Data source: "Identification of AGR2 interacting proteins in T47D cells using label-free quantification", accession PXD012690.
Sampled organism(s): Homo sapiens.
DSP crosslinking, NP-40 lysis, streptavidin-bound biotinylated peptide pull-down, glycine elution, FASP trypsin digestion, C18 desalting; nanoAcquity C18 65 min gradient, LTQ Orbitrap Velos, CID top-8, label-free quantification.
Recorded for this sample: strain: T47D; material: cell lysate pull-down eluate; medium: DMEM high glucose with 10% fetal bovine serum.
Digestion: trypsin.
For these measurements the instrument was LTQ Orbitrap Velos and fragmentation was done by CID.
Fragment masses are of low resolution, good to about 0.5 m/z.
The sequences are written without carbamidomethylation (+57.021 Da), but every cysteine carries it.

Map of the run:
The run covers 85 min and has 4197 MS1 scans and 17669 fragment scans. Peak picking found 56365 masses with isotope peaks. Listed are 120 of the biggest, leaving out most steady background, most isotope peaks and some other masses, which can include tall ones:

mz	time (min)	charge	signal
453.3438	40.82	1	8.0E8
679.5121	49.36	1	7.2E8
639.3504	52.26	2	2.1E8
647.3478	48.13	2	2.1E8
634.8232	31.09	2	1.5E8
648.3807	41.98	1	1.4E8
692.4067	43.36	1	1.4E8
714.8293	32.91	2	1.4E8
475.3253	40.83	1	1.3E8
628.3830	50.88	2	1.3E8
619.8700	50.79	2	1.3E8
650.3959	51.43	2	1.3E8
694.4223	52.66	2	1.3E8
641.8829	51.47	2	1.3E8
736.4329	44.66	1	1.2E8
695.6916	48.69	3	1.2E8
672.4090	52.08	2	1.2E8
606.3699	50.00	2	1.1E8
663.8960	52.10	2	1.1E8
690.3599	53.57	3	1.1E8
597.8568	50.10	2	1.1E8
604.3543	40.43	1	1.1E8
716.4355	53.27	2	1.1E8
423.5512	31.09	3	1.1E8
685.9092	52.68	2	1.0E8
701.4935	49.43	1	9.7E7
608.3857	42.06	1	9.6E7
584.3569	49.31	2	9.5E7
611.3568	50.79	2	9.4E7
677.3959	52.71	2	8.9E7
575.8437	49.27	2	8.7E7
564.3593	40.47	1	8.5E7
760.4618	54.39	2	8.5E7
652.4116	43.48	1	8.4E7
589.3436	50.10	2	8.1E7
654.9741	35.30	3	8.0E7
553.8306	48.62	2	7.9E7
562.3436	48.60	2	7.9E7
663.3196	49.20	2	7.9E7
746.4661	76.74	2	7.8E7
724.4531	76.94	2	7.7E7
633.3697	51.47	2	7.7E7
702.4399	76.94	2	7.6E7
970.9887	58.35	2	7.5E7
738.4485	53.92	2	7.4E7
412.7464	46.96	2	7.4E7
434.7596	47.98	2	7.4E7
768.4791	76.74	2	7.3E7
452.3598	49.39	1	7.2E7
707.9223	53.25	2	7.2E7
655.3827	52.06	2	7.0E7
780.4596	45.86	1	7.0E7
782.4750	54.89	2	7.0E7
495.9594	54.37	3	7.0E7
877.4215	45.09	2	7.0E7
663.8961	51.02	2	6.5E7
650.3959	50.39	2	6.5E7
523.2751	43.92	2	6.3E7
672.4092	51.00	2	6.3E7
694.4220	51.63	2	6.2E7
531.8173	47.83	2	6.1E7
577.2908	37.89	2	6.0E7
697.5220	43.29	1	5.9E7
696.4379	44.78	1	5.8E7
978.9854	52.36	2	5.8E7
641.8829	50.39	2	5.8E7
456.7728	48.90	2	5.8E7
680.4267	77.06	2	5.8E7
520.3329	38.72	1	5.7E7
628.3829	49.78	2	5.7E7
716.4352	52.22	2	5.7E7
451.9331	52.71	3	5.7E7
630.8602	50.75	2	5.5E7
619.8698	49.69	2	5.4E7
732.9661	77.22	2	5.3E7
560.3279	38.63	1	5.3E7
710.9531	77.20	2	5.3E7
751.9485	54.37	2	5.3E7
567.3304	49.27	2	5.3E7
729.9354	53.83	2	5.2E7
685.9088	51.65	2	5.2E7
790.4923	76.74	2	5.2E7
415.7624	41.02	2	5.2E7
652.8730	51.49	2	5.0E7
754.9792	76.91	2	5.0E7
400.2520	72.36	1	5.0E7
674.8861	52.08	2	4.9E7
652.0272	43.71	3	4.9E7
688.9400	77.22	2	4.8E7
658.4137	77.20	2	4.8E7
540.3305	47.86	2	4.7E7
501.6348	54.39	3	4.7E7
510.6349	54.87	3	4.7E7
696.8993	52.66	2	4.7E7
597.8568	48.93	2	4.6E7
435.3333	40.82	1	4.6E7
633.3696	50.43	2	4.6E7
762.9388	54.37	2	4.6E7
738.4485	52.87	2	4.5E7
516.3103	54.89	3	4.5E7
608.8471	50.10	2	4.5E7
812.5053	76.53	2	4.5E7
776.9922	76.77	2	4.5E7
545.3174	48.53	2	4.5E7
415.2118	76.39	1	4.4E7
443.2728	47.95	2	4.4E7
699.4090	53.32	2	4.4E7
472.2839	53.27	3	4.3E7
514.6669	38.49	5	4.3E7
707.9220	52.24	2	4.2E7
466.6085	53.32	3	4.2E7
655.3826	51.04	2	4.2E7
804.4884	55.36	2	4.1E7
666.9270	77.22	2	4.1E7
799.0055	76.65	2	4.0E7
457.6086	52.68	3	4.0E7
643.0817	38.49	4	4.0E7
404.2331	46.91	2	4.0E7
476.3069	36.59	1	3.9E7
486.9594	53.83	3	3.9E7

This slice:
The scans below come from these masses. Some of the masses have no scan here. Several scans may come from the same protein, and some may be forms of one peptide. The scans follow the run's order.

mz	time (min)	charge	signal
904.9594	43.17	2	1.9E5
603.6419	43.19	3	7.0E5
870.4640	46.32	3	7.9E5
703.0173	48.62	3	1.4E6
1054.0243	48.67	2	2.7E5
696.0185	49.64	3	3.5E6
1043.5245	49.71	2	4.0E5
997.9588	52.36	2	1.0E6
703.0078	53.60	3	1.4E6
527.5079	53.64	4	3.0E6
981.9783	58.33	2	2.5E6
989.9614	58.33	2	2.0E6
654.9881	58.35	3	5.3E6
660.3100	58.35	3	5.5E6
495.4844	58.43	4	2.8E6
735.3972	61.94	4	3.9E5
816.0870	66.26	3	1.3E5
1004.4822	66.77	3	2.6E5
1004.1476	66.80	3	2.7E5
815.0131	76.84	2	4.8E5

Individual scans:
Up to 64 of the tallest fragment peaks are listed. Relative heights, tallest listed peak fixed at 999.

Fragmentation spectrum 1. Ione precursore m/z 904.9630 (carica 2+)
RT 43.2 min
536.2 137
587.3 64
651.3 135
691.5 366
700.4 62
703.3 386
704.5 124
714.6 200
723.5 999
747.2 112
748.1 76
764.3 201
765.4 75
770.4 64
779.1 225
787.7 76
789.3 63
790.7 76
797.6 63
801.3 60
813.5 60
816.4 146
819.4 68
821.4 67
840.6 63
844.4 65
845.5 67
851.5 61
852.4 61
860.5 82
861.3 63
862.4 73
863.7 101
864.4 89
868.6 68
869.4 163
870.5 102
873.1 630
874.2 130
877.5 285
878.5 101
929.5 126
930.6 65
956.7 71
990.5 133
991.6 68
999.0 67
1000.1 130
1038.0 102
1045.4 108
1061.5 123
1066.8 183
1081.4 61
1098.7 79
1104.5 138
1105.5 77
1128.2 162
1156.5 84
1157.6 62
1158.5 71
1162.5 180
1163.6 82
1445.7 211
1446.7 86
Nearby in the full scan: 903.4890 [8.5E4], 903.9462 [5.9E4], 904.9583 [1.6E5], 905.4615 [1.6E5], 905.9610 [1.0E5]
Likeliest peptide: AYEPADTALLLDNM(+15.99)KK
Certainty: almost certain, 99%
Close rivals: none in contention
Protein: Anterior gradient protein 2 homolog (AGR2, O95994)
Identified fragments: y4 536.2 | y5 651.3 | y6 764.3 | y7 877.5 | y8 990.5 | y9 1061.5 | y10 1162.5 | y13 1445.7 | y13++ 723.5 | y14++ 787.7 | y15++ 869.4 | b8 819.4 | b10 1045.4 | b11 1158.5 | y6-NH3 747.2 | b8-H2O 801.3 | y15-H2O++ or y7-NH3 860.5 | y6 iso1 765.4 | y7 iso1 878.5 | y8 iso1 991.6 | y10 iso1 1163.6 | y13 iso1 1446.7

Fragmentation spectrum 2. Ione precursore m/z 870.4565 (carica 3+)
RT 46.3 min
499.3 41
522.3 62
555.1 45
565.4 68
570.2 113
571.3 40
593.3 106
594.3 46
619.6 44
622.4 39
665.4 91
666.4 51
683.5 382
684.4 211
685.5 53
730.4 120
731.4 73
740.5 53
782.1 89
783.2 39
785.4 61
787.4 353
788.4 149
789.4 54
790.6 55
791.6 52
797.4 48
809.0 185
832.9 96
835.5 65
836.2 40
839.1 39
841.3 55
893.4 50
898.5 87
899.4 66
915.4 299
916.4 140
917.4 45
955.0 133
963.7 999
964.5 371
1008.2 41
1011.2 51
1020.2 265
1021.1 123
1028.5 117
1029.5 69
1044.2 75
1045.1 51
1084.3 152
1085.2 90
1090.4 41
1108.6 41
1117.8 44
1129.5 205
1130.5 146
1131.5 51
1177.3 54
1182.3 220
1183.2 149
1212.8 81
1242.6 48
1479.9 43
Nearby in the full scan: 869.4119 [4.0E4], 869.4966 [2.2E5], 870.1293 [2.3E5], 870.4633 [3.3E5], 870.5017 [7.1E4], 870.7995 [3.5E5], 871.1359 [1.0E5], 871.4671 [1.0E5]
Likeliest peptide: IAAGEKIPLSQEEITLQGHAFEAR at M+1
Certainty: highly likely, 85%
Close rivals: none in contention
Protein: Methylcrotonoyl-CoA carboxylase subunit alpha, mitochondrial (MCCC1, Q96RQ3)
Identified fragments: y4 522.3 | y5 593.3 | y6 730.4 | y7 787.4 | y8 915.4 | y9 1028.5 | y10 1129.5 | y10++ 565.4 | y11 1242.6 | y17++ 963.7 | y18++ 1020.2 | y19++ 1084.3 | y21++ 1177.3 | y22++ 1212.8 | y22+++ 809.0 | b6 570.2 | b7 683.5 | b9 893.4 | b11 1108.6 | b14 1479.9 | b14++ 740.5 | b20++ 1044.2 | b21++ 1117.8 | b22++ 1182.3 | b7-H2O 665.4 | b15-H2O++ 782.1 | b6 iso1 571.3 | y5 iso1 594.3 | b7 iso1 684.4 | y7 iso1 788.4 | y8 iso1 916.4 | y9 iso1 1029.5 | y10 iso1 1130.5

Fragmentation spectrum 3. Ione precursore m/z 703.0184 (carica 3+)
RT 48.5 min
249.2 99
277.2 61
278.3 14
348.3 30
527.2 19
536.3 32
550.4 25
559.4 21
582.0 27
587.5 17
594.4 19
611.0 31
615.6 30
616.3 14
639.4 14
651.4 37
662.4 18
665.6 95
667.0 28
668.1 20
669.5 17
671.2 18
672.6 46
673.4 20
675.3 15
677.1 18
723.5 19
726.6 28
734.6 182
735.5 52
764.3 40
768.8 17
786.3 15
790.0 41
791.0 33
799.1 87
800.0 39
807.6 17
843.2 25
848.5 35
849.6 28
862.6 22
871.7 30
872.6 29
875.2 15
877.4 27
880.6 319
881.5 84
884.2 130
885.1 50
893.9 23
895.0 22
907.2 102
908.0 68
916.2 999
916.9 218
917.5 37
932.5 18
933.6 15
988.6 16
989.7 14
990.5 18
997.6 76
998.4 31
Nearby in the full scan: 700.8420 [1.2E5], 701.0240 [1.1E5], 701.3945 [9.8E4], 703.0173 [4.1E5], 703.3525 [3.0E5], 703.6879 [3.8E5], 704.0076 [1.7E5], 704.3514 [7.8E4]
Relative to scan 1, the neutral mass is about 298.12 Da heavier. Shared peaks include scan 1's y4, y5, y6 and y7.
Likeliest peptide: LYAYEPADTALLLDNM(+15.99)KK with a sodium ion in place of a proton (+21.982 Da); the site is not settled
Certainty: highly likely, 90%
Close rivals: none in contention
Protein: Anterior gradient protein 2 homolog (AGR2, O95994)
Identified fragments: y4 536.3 | y5 651.4 | y6 764.3 | y7 877.4 | y10++ 582.0 | y14++ 799.1 | y15++ 880.6 | y16++ 916.2 | y17++ 997.6 | y17+++ 665.6 | b2 277.2 | b3 348.3 | b10++ 559.4 | b16++ 916.9 | y16-H2O++ 907.2 | a2 249.2

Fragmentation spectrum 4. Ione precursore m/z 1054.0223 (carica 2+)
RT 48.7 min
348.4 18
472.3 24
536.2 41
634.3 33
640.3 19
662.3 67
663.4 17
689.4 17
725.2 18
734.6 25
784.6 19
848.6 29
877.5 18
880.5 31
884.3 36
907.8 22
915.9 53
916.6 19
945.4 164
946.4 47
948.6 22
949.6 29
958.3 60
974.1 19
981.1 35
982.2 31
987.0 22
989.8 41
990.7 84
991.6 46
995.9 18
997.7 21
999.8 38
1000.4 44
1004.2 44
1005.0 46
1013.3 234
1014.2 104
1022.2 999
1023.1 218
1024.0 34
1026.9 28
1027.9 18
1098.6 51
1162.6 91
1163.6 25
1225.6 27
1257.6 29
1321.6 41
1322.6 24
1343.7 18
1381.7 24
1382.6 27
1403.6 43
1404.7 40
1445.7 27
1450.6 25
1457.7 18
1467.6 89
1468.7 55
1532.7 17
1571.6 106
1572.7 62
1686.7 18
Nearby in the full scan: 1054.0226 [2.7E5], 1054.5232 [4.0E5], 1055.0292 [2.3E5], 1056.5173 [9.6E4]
Same neutral mass as scan 3, at another charge and at about the same time. The peaks in common include scan 3's y4, y7, y15++ and y16++.
Likeliest peptide: LYAYEPADTALLLDNM(+15.99)KK plus a sodium ion in place of a proton (+21.982 Da), site not determined
Certainty: highly likely, 90%
Close rivals: none in contention
Protein: Anterior gradient protein 2 homolog (AGR2, O95994)
Identified fragments: y4 536.2 | y7 877.5 | y8 990.7 | y10 1162.6 | y13 1445.7 | y15++ 880.5 | y16++ 915.9 | b5 662.3 | b8 945.4 | b12 1343.7 | b14 1571.6 | b5 iso1 663.4 | b8 iso1 946.4 | y8 iso1 991.6 | y10 iso1 1163.6 | b14 iso1 1572.7

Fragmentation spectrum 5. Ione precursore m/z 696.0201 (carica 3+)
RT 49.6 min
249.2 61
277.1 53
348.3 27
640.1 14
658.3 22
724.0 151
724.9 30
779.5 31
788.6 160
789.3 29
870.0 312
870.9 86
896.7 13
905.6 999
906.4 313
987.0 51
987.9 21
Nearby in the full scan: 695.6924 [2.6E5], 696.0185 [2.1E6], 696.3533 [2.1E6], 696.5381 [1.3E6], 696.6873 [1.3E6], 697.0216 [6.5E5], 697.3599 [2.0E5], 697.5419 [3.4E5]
Against scan 3, this peptide measures about 20.99 Da lighter. Recurring here: that scan's b2 and b3. Shifted by that mass, divided by the ion's charge: scan 3's y14++ to 788.6, y15++ to 870.0, y16++ to 905.6, y17++ to 987.0, y17+++ to 658.3.
Likeliest peptide: LYAYEPADTALLLDN(+0.98)M(+15.99)KK
Certainty: more likely than not, 75%
Close rivals: none in contention
Protein: Anterior gradient protein 2 homolog (AGR2, O95994), if the peptide is right
Identified fragments: y13++ 724.0 | y14++ 788.6 | y15++ 870.0 | y16++ 905.6 | y17++ 987.0 | y17+++ 658.3 | b2 277.1 | b3 348.3 | y14-H2O++ 779.5 | a2 249.2

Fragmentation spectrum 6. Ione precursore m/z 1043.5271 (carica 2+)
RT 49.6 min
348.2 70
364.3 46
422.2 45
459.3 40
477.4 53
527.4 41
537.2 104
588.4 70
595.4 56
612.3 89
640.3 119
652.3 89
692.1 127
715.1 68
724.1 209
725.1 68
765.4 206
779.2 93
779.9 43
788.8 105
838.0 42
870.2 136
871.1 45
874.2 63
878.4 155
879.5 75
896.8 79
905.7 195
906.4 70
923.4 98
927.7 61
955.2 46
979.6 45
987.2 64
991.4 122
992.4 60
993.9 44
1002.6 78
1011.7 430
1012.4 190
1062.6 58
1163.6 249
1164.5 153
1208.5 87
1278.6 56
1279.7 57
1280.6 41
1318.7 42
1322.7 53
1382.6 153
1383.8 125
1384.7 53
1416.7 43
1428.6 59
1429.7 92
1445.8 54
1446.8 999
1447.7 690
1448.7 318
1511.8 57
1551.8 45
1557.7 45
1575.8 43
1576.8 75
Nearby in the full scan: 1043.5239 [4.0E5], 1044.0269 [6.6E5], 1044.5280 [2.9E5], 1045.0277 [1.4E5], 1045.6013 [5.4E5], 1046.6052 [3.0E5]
Compared with scan 3, this peptide measures about 20.99 Da lighter. Shared peaks include scan 3's b3. Shifted by that mass, divided by the ion's charge: scan 3's y14++ to 788.8, y15++ to 870.2, y16++ to 905.7.
Likeliest peptide: LYAYEPADTALLLDN(+0.98)M(+15.99)KK
Certainty: almost certain, 98%
Close rivals: none in contention
Protein: Anterior gradient protein 2 homolog (AGR2, O95994)
Identified fragments: y3 422.2 | y4 537.2 | y5 652.3 | y6 765.4 | y7 878.4 | y8 991.4 | y9 1062.6 | y10 1163.6 | y11 1278.6 | y13 1446.8 | y13++ 724.1 | y14 1575.8 | y14++ 788.8 | y15++ 870.2 | y16++ 905.7 | b3 348.2 | b5 640.3 | b8 923.4 | b11 1208.5 | y13-NH3 1429.7 | y14-H2O 1557.7 | b13-H2O 1416.7 | a5 612.3 | y7 iso1 879.5 | y8 iso1 992.4 | y10 iso1 1164.5 | y13 iso1 1447.7

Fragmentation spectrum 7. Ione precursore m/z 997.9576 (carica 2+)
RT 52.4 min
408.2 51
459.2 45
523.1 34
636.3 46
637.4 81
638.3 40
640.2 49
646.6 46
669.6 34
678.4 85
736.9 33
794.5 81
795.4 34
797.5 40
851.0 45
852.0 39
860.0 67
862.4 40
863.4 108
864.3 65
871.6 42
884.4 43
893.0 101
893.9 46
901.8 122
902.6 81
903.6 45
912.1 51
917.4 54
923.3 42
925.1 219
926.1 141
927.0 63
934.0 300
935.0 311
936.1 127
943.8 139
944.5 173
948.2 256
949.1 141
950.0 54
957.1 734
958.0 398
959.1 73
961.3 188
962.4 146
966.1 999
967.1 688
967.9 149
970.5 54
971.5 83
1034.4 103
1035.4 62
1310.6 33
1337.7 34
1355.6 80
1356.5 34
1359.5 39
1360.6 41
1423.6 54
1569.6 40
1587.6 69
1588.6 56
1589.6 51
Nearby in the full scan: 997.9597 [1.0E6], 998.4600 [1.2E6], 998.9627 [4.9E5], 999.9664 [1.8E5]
Likeliest peptide: LYAYEPADTALLLDNM(+15.99)K with a calcium ion in place of two protons (+37.947 Da) (unlocalised)
Certainty: about even, 40%
Close rivals: none in contention
Protein: Anterior gradient protein 2 homolog (AGR2, O95994), if the peptide is right
Identified fragments: y3 408.2 | y4 523.1 | y5 636.3 | y7 862.4 | y9 1034.4 | y12 1355.6 | y12++ 678.4 | y15++ 860.0 | b5 640.2 | b8 961.3 | b12 1359.5 | b14 1587.6 | b14-H2O 1569.6 | b8 iso1 962.4 | y9 iso1 1035.4 | y12 iso1 1356.5 | b12 iso1 1360.6 | b14 iso1 1588.6

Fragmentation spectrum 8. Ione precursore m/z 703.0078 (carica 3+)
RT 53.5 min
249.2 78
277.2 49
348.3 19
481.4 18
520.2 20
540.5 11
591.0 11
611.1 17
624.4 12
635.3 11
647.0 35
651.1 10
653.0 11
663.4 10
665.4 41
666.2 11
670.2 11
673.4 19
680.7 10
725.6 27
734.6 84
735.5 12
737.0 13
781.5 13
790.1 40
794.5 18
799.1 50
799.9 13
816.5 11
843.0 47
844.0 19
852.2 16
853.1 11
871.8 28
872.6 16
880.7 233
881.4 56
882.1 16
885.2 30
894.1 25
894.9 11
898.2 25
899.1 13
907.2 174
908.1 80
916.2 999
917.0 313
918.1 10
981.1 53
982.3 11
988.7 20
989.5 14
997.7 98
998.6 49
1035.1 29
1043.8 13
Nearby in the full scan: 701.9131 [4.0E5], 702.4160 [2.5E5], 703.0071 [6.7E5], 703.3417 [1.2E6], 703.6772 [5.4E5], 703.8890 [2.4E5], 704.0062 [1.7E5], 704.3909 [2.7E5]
The same precursor as scan 3, but 5 min later. A modification may sit on another residue here, which would move the fragments between the two sites. Shared peaks include scan 3's b2, y14++, y15++, y16++, y17++ and y17+++.
Likeliest peptide: LYAYEPADTALLLDNMKK with a calcium ion in place of two protons (+37.947 Da); the site is not settled
Certainty: highly likely, 90%
Close rivals: none in contention
Protein: Anterior gradient protein 2 homolog (AGR2, O95994)
Identified fragments: y13++ 734.6 | y14++ 799.1 | y15++ 880.7 | y16++ 916.2 | y17++ 997.7 | y17+++ 665.4 | b2 277.2 | b17++ 981.1 | y13-H2O++ 725.6 | y16-H2O++ 907.2 | a2 249.2

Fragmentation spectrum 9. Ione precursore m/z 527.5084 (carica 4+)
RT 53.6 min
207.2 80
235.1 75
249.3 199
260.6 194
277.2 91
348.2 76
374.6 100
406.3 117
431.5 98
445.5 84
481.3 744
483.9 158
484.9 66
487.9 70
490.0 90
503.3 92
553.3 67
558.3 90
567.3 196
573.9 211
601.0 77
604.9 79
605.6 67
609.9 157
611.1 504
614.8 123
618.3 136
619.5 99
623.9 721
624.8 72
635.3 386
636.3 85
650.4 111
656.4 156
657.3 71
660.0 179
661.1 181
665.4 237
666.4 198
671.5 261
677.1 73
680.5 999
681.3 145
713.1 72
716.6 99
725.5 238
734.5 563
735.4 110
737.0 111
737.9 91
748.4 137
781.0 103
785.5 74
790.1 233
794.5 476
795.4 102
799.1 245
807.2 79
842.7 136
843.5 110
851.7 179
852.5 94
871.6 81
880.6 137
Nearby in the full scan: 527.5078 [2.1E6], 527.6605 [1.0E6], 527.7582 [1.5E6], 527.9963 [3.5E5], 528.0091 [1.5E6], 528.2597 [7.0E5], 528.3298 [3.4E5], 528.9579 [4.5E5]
The same neutral mass as scan 8, at another charge and at about the same time. The peaks in common include that scan's b2, y13++, y14++ and y15++.
Likeliest peptide: LYAYEPADTALLLDNMKK, carrying a calcium ion in place of two protons (+37.947 Da) at an undetermined site
Certainty: highly likely, 90%
Close rivals: none in contention
Protein: Anterior gradient protein 2 homolog (AGR2, O95994)
Identified fragments: y3 406.3 | y5 635.3 | y6 748.4 | y8++ 487.9 | y10++ 573.9 | y11++ 650.4 | y13++ 734.5 | y14++ 799.1 | y15++ 880.6 | y16+++ 611.1 | b2 277.2 | b3 348.2 | b8++ 481.3 | b10++ 567.3 | b11++ 623.9 | b12++ 680.5 | b13++ 737.0 | b14++ 794.5 | b15++ 851.7 | y4-NH3 503.3 | y5-NH3 618.3 | b12-H2O++ 671.5 | b14-H2O++ 785.5 | y5 iso1 636.3

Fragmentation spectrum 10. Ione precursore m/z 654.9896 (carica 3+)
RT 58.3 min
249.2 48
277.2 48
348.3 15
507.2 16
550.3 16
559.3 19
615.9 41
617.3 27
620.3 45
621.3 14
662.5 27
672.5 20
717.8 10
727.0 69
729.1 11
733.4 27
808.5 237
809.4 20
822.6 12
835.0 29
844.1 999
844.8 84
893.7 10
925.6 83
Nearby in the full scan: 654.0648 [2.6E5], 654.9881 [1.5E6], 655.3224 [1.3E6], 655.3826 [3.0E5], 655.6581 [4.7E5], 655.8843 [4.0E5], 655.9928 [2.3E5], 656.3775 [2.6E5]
Relative to scan 3, the neutral mass is about 144.09 Da lighter. Recurring here: scan 3's b2. Shifted by that mass, divided by the ion's charge: scan 3's y5 to 507.2 (y4 here), y6 to 620.3 (y5 here), y7 to 733.4 (y6 here), y14++ to 727.0 (y13++ here), y16++ to 844.1 (y15++ here).
Likeliest peptide: LYAYEPADTALLLDNMK, carrying a sodium ion in place of a proton (+21.982 Da) at an undetermined site
Certainty: highly likely, 90%
Close rivals: none in contention
Protein: Anterior gradient protein 2 homolog (AGR2, O95994)
Identified fragments: y4 507.2 | y5 620.3 | y6 733.4 | y12++ 662.5 | y13++ 727.0 | y15++ 844.1 | y16++ 925.6 | b2 277.2 | b11++ 615.9 | a2 249.2 | y14++ or b7 808.5 | y5 iso1 621.3

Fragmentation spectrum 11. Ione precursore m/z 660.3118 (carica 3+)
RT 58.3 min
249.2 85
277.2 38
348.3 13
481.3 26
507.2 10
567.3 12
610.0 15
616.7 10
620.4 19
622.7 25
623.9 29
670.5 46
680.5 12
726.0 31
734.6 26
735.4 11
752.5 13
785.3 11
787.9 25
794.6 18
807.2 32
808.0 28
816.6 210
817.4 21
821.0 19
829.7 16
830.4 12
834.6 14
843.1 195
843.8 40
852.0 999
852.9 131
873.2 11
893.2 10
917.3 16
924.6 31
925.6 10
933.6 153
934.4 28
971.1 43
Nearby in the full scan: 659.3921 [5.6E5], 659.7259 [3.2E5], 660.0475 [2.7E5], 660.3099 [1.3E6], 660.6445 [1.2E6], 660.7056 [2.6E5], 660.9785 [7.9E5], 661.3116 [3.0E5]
Against scan 8, the neutral mass is about 128.09 Da lighter. Shared peaks include that scan's b2. Moved by the same mass, divided by the ion's charge: scan 8's y13++ to 670.5 (y12++ here), y14++ to 734.6 (y13++ here), y15++ to 816.6 (y14++ here), y16++ to 852.0 (y15++ here), y17++ to 933.6 (y16++ here).
Likeliest peptide: LYAYEPADTALLLDNMK with a calcium ion in place of two protons (+37.947 Da); the site is not settled
Certainty: highly likely, 90%
Close rivals: none in contention
Protein: Anterior gradient protein 2 homolog (AGR2, O95994)
Identified fragments: y12++ 670.5 | y13++ 734.6 | y14++ 816.6 | y15++ 852.0 | y16++ 933.6 | b2 277.2 | b8++ 481.3 | b11++ 623.9 | y14-H2O++ 807.2 | a2 249.2

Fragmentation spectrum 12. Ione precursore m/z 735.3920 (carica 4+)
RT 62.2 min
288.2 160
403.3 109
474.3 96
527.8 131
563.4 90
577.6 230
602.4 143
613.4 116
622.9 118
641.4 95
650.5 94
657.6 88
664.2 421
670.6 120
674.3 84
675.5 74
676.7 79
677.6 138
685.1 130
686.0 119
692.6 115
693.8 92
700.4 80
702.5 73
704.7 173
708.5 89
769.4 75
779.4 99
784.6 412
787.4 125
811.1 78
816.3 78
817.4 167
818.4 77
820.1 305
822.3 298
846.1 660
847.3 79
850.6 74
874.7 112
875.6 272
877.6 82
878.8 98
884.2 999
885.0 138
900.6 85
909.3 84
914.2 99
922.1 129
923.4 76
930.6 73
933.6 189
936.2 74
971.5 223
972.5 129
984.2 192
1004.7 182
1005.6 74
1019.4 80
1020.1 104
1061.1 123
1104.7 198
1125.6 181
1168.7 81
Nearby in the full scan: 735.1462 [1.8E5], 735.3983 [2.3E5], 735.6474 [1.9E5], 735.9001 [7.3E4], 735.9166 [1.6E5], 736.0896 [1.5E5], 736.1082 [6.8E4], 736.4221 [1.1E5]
Likeliest peptide: LSKEETVLATVQALQTASHLSQQADLR at M+1
Certainty: highly likely, 90%
Close rivals: none in contention
Protein: Dolichyl-diphosphooligosaccharide--protein glycosyltransferase subunit 2 (RPN2, P04844)
Identified fragments: y2 288.2 | y3 403.3 | y4 474.3 | y5 602.4 | y7 817.4 | y8 930.6 | y11++ 613.4 | y14++ 784.6 | y15++ 820.1 | y16++ 884.2 | y17++ 933.6 | y17+++ 622.9 | y18++ 984.2 | y21++ 1125.6 | b7 787.4 | b8 900.6 | b9 971.5 | b19++ 1004.7 | b20++ 1061.1 | b21++ 1104.7 | b22++ 1168.7 | b24+++ 846.1 | y15-H2O++ 811.1 | b7-H2O 769.4 | y12++ or b19-H2O+++ 664.2 | y7 iso1 818.4 | b9 iso1 972.5

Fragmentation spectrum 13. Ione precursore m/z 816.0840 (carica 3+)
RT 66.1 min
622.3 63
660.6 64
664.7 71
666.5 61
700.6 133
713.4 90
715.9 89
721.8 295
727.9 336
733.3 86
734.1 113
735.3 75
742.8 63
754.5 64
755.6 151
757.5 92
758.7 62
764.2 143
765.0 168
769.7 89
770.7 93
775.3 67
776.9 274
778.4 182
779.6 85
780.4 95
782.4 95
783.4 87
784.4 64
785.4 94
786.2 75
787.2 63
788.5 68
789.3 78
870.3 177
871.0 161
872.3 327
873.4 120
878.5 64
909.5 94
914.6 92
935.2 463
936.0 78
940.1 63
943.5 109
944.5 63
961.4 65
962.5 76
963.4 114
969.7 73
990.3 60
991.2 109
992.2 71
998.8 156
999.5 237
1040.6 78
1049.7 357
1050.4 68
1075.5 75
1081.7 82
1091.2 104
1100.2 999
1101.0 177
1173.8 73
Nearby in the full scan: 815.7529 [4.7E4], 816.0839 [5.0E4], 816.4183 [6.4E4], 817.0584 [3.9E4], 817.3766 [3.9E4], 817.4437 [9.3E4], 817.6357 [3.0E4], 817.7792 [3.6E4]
Likeliest peptide: VFTTQELVQ(+0.98)AFTHAPATLEADR
Certainty: about even, 45%
Close rivals: VFTTQ(+0.98)ELVQAFTHAPATLEADR (less likely, 25%); VFTTQELVQAFTHAPATLEADR at M+1 (less likely, 15%)
Protein: Activator of 90 kDa heat shock protein ATPase homolog 1 (AHSA1, O95433)
Identified fragments (first sequence): y7 775.3 | y8 872.3 | y9 943.5 | y14++ 765.0 | y16++ 871.0 | y17++ 935.2 | y18++ 999.5 | y19++ 1049.7 | y20++ 1100.2 | y13++ or y19+++ 700.6 | y8 iso1 873.4 | y9 iso1 944.5

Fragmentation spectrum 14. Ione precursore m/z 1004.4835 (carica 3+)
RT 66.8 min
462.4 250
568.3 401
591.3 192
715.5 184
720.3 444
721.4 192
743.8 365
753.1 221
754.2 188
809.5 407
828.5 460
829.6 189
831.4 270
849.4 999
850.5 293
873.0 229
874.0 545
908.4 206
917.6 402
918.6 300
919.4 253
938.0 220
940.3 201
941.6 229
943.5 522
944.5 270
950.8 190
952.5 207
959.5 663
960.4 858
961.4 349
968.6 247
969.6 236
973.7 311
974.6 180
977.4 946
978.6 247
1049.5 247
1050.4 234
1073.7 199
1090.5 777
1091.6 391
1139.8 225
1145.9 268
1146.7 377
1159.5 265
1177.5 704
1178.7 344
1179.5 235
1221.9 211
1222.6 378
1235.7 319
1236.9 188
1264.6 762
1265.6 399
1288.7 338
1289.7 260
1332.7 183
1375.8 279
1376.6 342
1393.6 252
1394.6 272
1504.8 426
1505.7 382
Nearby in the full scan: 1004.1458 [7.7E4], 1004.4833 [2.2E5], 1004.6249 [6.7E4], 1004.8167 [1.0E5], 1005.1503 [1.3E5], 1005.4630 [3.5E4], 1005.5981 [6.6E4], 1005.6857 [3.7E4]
Likeliest peptide: VVAGQIFLDSEESELESSIQEEEDSLK at M+1
Certainty: highly likely, 90%
Close rivals: none in contention
Protein: Protein sel-1 homolog 1 (SEL1L, Q9UBV2)
Identified fragments: y5 591.3 | y6 720.3 | y7 849.4 | y8 977.4 | y9 1090.5 | y10 1177.5 | y11 1264.6 | y12 1393.6 | y21++ 1221.9 | b6 568.3 | b7 715.5 | b8 828.5 | b9 943.5 | b12 1288.7 | b14 1504.8 | b14++ 753.1 | b15++ 809.5 | b16++ 874.0 | b17++ 917.6 | b21++ 1145.9 | b24++ 1332.7 | y7-H2O 831.4 | b14-H2O++ 743.8 | b11 or y10-H2O 1159.5 | y6 iso1 721.4 | b8 iso1 829.6 | y7 iso1 850.5 | b9 iso1 944.5 | y8 iso1 978.6 | y9 iso1 1091.6 | y10 iso1 1178.7 | y11 iso1 1265.6 | b12 iso1 1289.7 | y12 iso1 1394.6 | b14 iso1 1505.7

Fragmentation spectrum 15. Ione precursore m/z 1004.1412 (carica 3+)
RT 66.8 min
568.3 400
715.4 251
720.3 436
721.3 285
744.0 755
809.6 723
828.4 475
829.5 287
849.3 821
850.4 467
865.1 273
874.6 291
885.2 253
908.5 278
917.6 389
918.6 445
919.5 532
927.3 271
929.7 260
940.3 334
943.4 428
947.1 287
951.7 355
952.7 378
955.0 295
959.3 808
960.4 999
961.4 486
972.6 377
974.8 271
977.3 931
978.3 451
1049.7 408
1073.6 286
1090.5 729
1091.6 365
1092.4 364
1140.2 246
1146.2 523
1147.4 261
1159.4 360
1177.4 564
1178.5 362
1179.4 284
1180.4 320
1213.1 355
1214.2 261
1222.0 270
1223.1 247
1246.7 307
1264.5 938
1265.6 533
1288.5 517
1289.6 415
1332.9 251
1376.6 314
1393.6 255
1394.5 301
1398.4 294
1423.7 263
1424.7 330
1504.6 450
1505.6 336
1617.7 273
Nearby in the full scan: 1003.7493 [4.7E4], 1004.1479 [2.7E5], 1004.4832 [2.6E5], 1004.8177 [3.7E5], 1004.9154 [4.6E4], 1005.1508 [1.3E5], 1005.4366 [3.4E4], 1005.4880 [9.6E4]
Likeliest peptide: VVAGQIFLDSEESELESSIQEEEDSLK
Certainty: highly likely, 90%
Close rivals: none in contention
Protein: Protein sel-1 homolog 1 (SEL1L, Q9UBV2)
Identified fragments: y6 720.3 | y7 849.3 | y8 977.3 | y9 1090.5 | y10 1177.4 | y11 1264.5 | y12 1393.6 | y21++ 1222.0 | b6 568.3 | b7 715.4 | b8 828.4 | b9 943.4 | b11 1159.4 | b12 1288.5 | b14 1504.6 | b15 1617.7 | b15++ 809.6 | b17++ 917.6 | b21++ 1146.2 | b24++ 1332.9 | b16-H2O++ 865.1 | b17-H2O++ 908.5 | b26-H2O++ 1423.7 | b25++ or y12-NH3 1376.6 | b8 iso1 829.5 | y7 iso1 850.4 | y8 iso1 978.3 | y9 iso1 1091.6 | y10 iso1 1178.5 | y11 iso1 1265.6 | b12 iso1 1289.6 | b14 iso1 1505.6

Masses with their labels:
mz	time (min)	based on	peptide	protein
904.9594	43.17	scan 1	AYEPADTALLLDNM(+15.99)KK	AGR2
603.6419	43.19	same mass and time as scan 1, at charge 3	AYEPADTALLLDNM(+15.99)KK	AGR2
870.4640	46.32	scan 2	IAAGEKIPLSQEEITLQGHAFEAR at M+1	MCCC1
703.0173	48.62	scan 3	LYAYEPADTALLLDNM(+15.99)KK and a sodium ion in place of a proton (+21.982 Da), position not fixed by the fragments	AGR2
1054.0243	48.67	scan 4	LYAYEPADTALLLDNM(+15.99)KK with a sodium ion in place of a proton (+21.982 Da); the site is not settled	AGR2
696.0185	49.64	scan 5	LYAYEPADTALLLDN(+0.98)M(+15.99)KK (uncertain)	AGR2, if the peptide is right
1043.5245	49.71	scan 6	LYAYEPADTALLLDN(+0.98)M(+15.99)KK	AGR2
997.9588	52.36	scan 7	LYAYEPADTALLLDNM(+15.99)K and a calcium ion in place of two protons (+37.947 Da), position not fixed by the fragments (only a guess)	AGR2, if the peptide is right
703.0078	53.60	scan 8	LYAYEPADTALLLDNMKK with a calcium ion in place of two protons (+37.947 Da) (unlocalised)	AGR2
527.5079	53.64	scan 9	LYAYEPADTALLLDNMKK with a calcium ion in place of two protons (+37.947 Da); the site is not settled	AGR2
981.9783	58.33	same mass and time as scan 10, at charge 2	LYAYEPADTALLLDNMK, carrying a sodium ion in place of a proton (+21.982 Da) at an undetermined site	AGR2
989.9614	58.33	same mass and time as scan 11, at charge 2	LYAYEPADTALLLDNMK, carrying a calcium ion in place of two protons (+37.947 Da) at an undetermined site	AGR2
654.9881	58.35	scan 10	LYAYEPADTALLLDNMK with a sodium ion in place of a proton (+21.982 Da) (unlocalised)	AGR2
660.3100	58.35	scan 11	LYAYEPADTALLLDNMK, carrying a calcium ion in place of two protons (+37.947 Da) at an undetermined site	AGR2
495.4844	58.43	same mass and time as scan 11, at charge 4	LYAYEPADTALLLDNMK, carrying a calcium ion in place of two protons (+37.947 Da) at an undetermined site	AGR2
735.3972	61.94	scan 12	LSKEETVLATVQALQTASHLSQQADLR at M+1	RPN2
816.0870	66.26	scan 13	VFTTQELVQ(+0.98)AFTHAPATLEADR (modification uncertain)	AHSA1
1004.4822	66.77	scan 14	VVAGQIFLDSEESELESSIQEEEDSLK at M+1	SEL1L
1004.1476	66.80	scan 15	VVAGQIFLDSEESELESSIQEEEDSLK	SEL1L
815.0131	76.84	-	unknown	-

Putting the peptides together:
- Scans 1, 3, 4, 6, 8, 9, 10 and 11: 3 peptides of Anterior gradient protein 2 homolog (AGR2, O95994). These scans cover residues 149-166 of its 175 residues. Scans 5 and 7 may belong here too.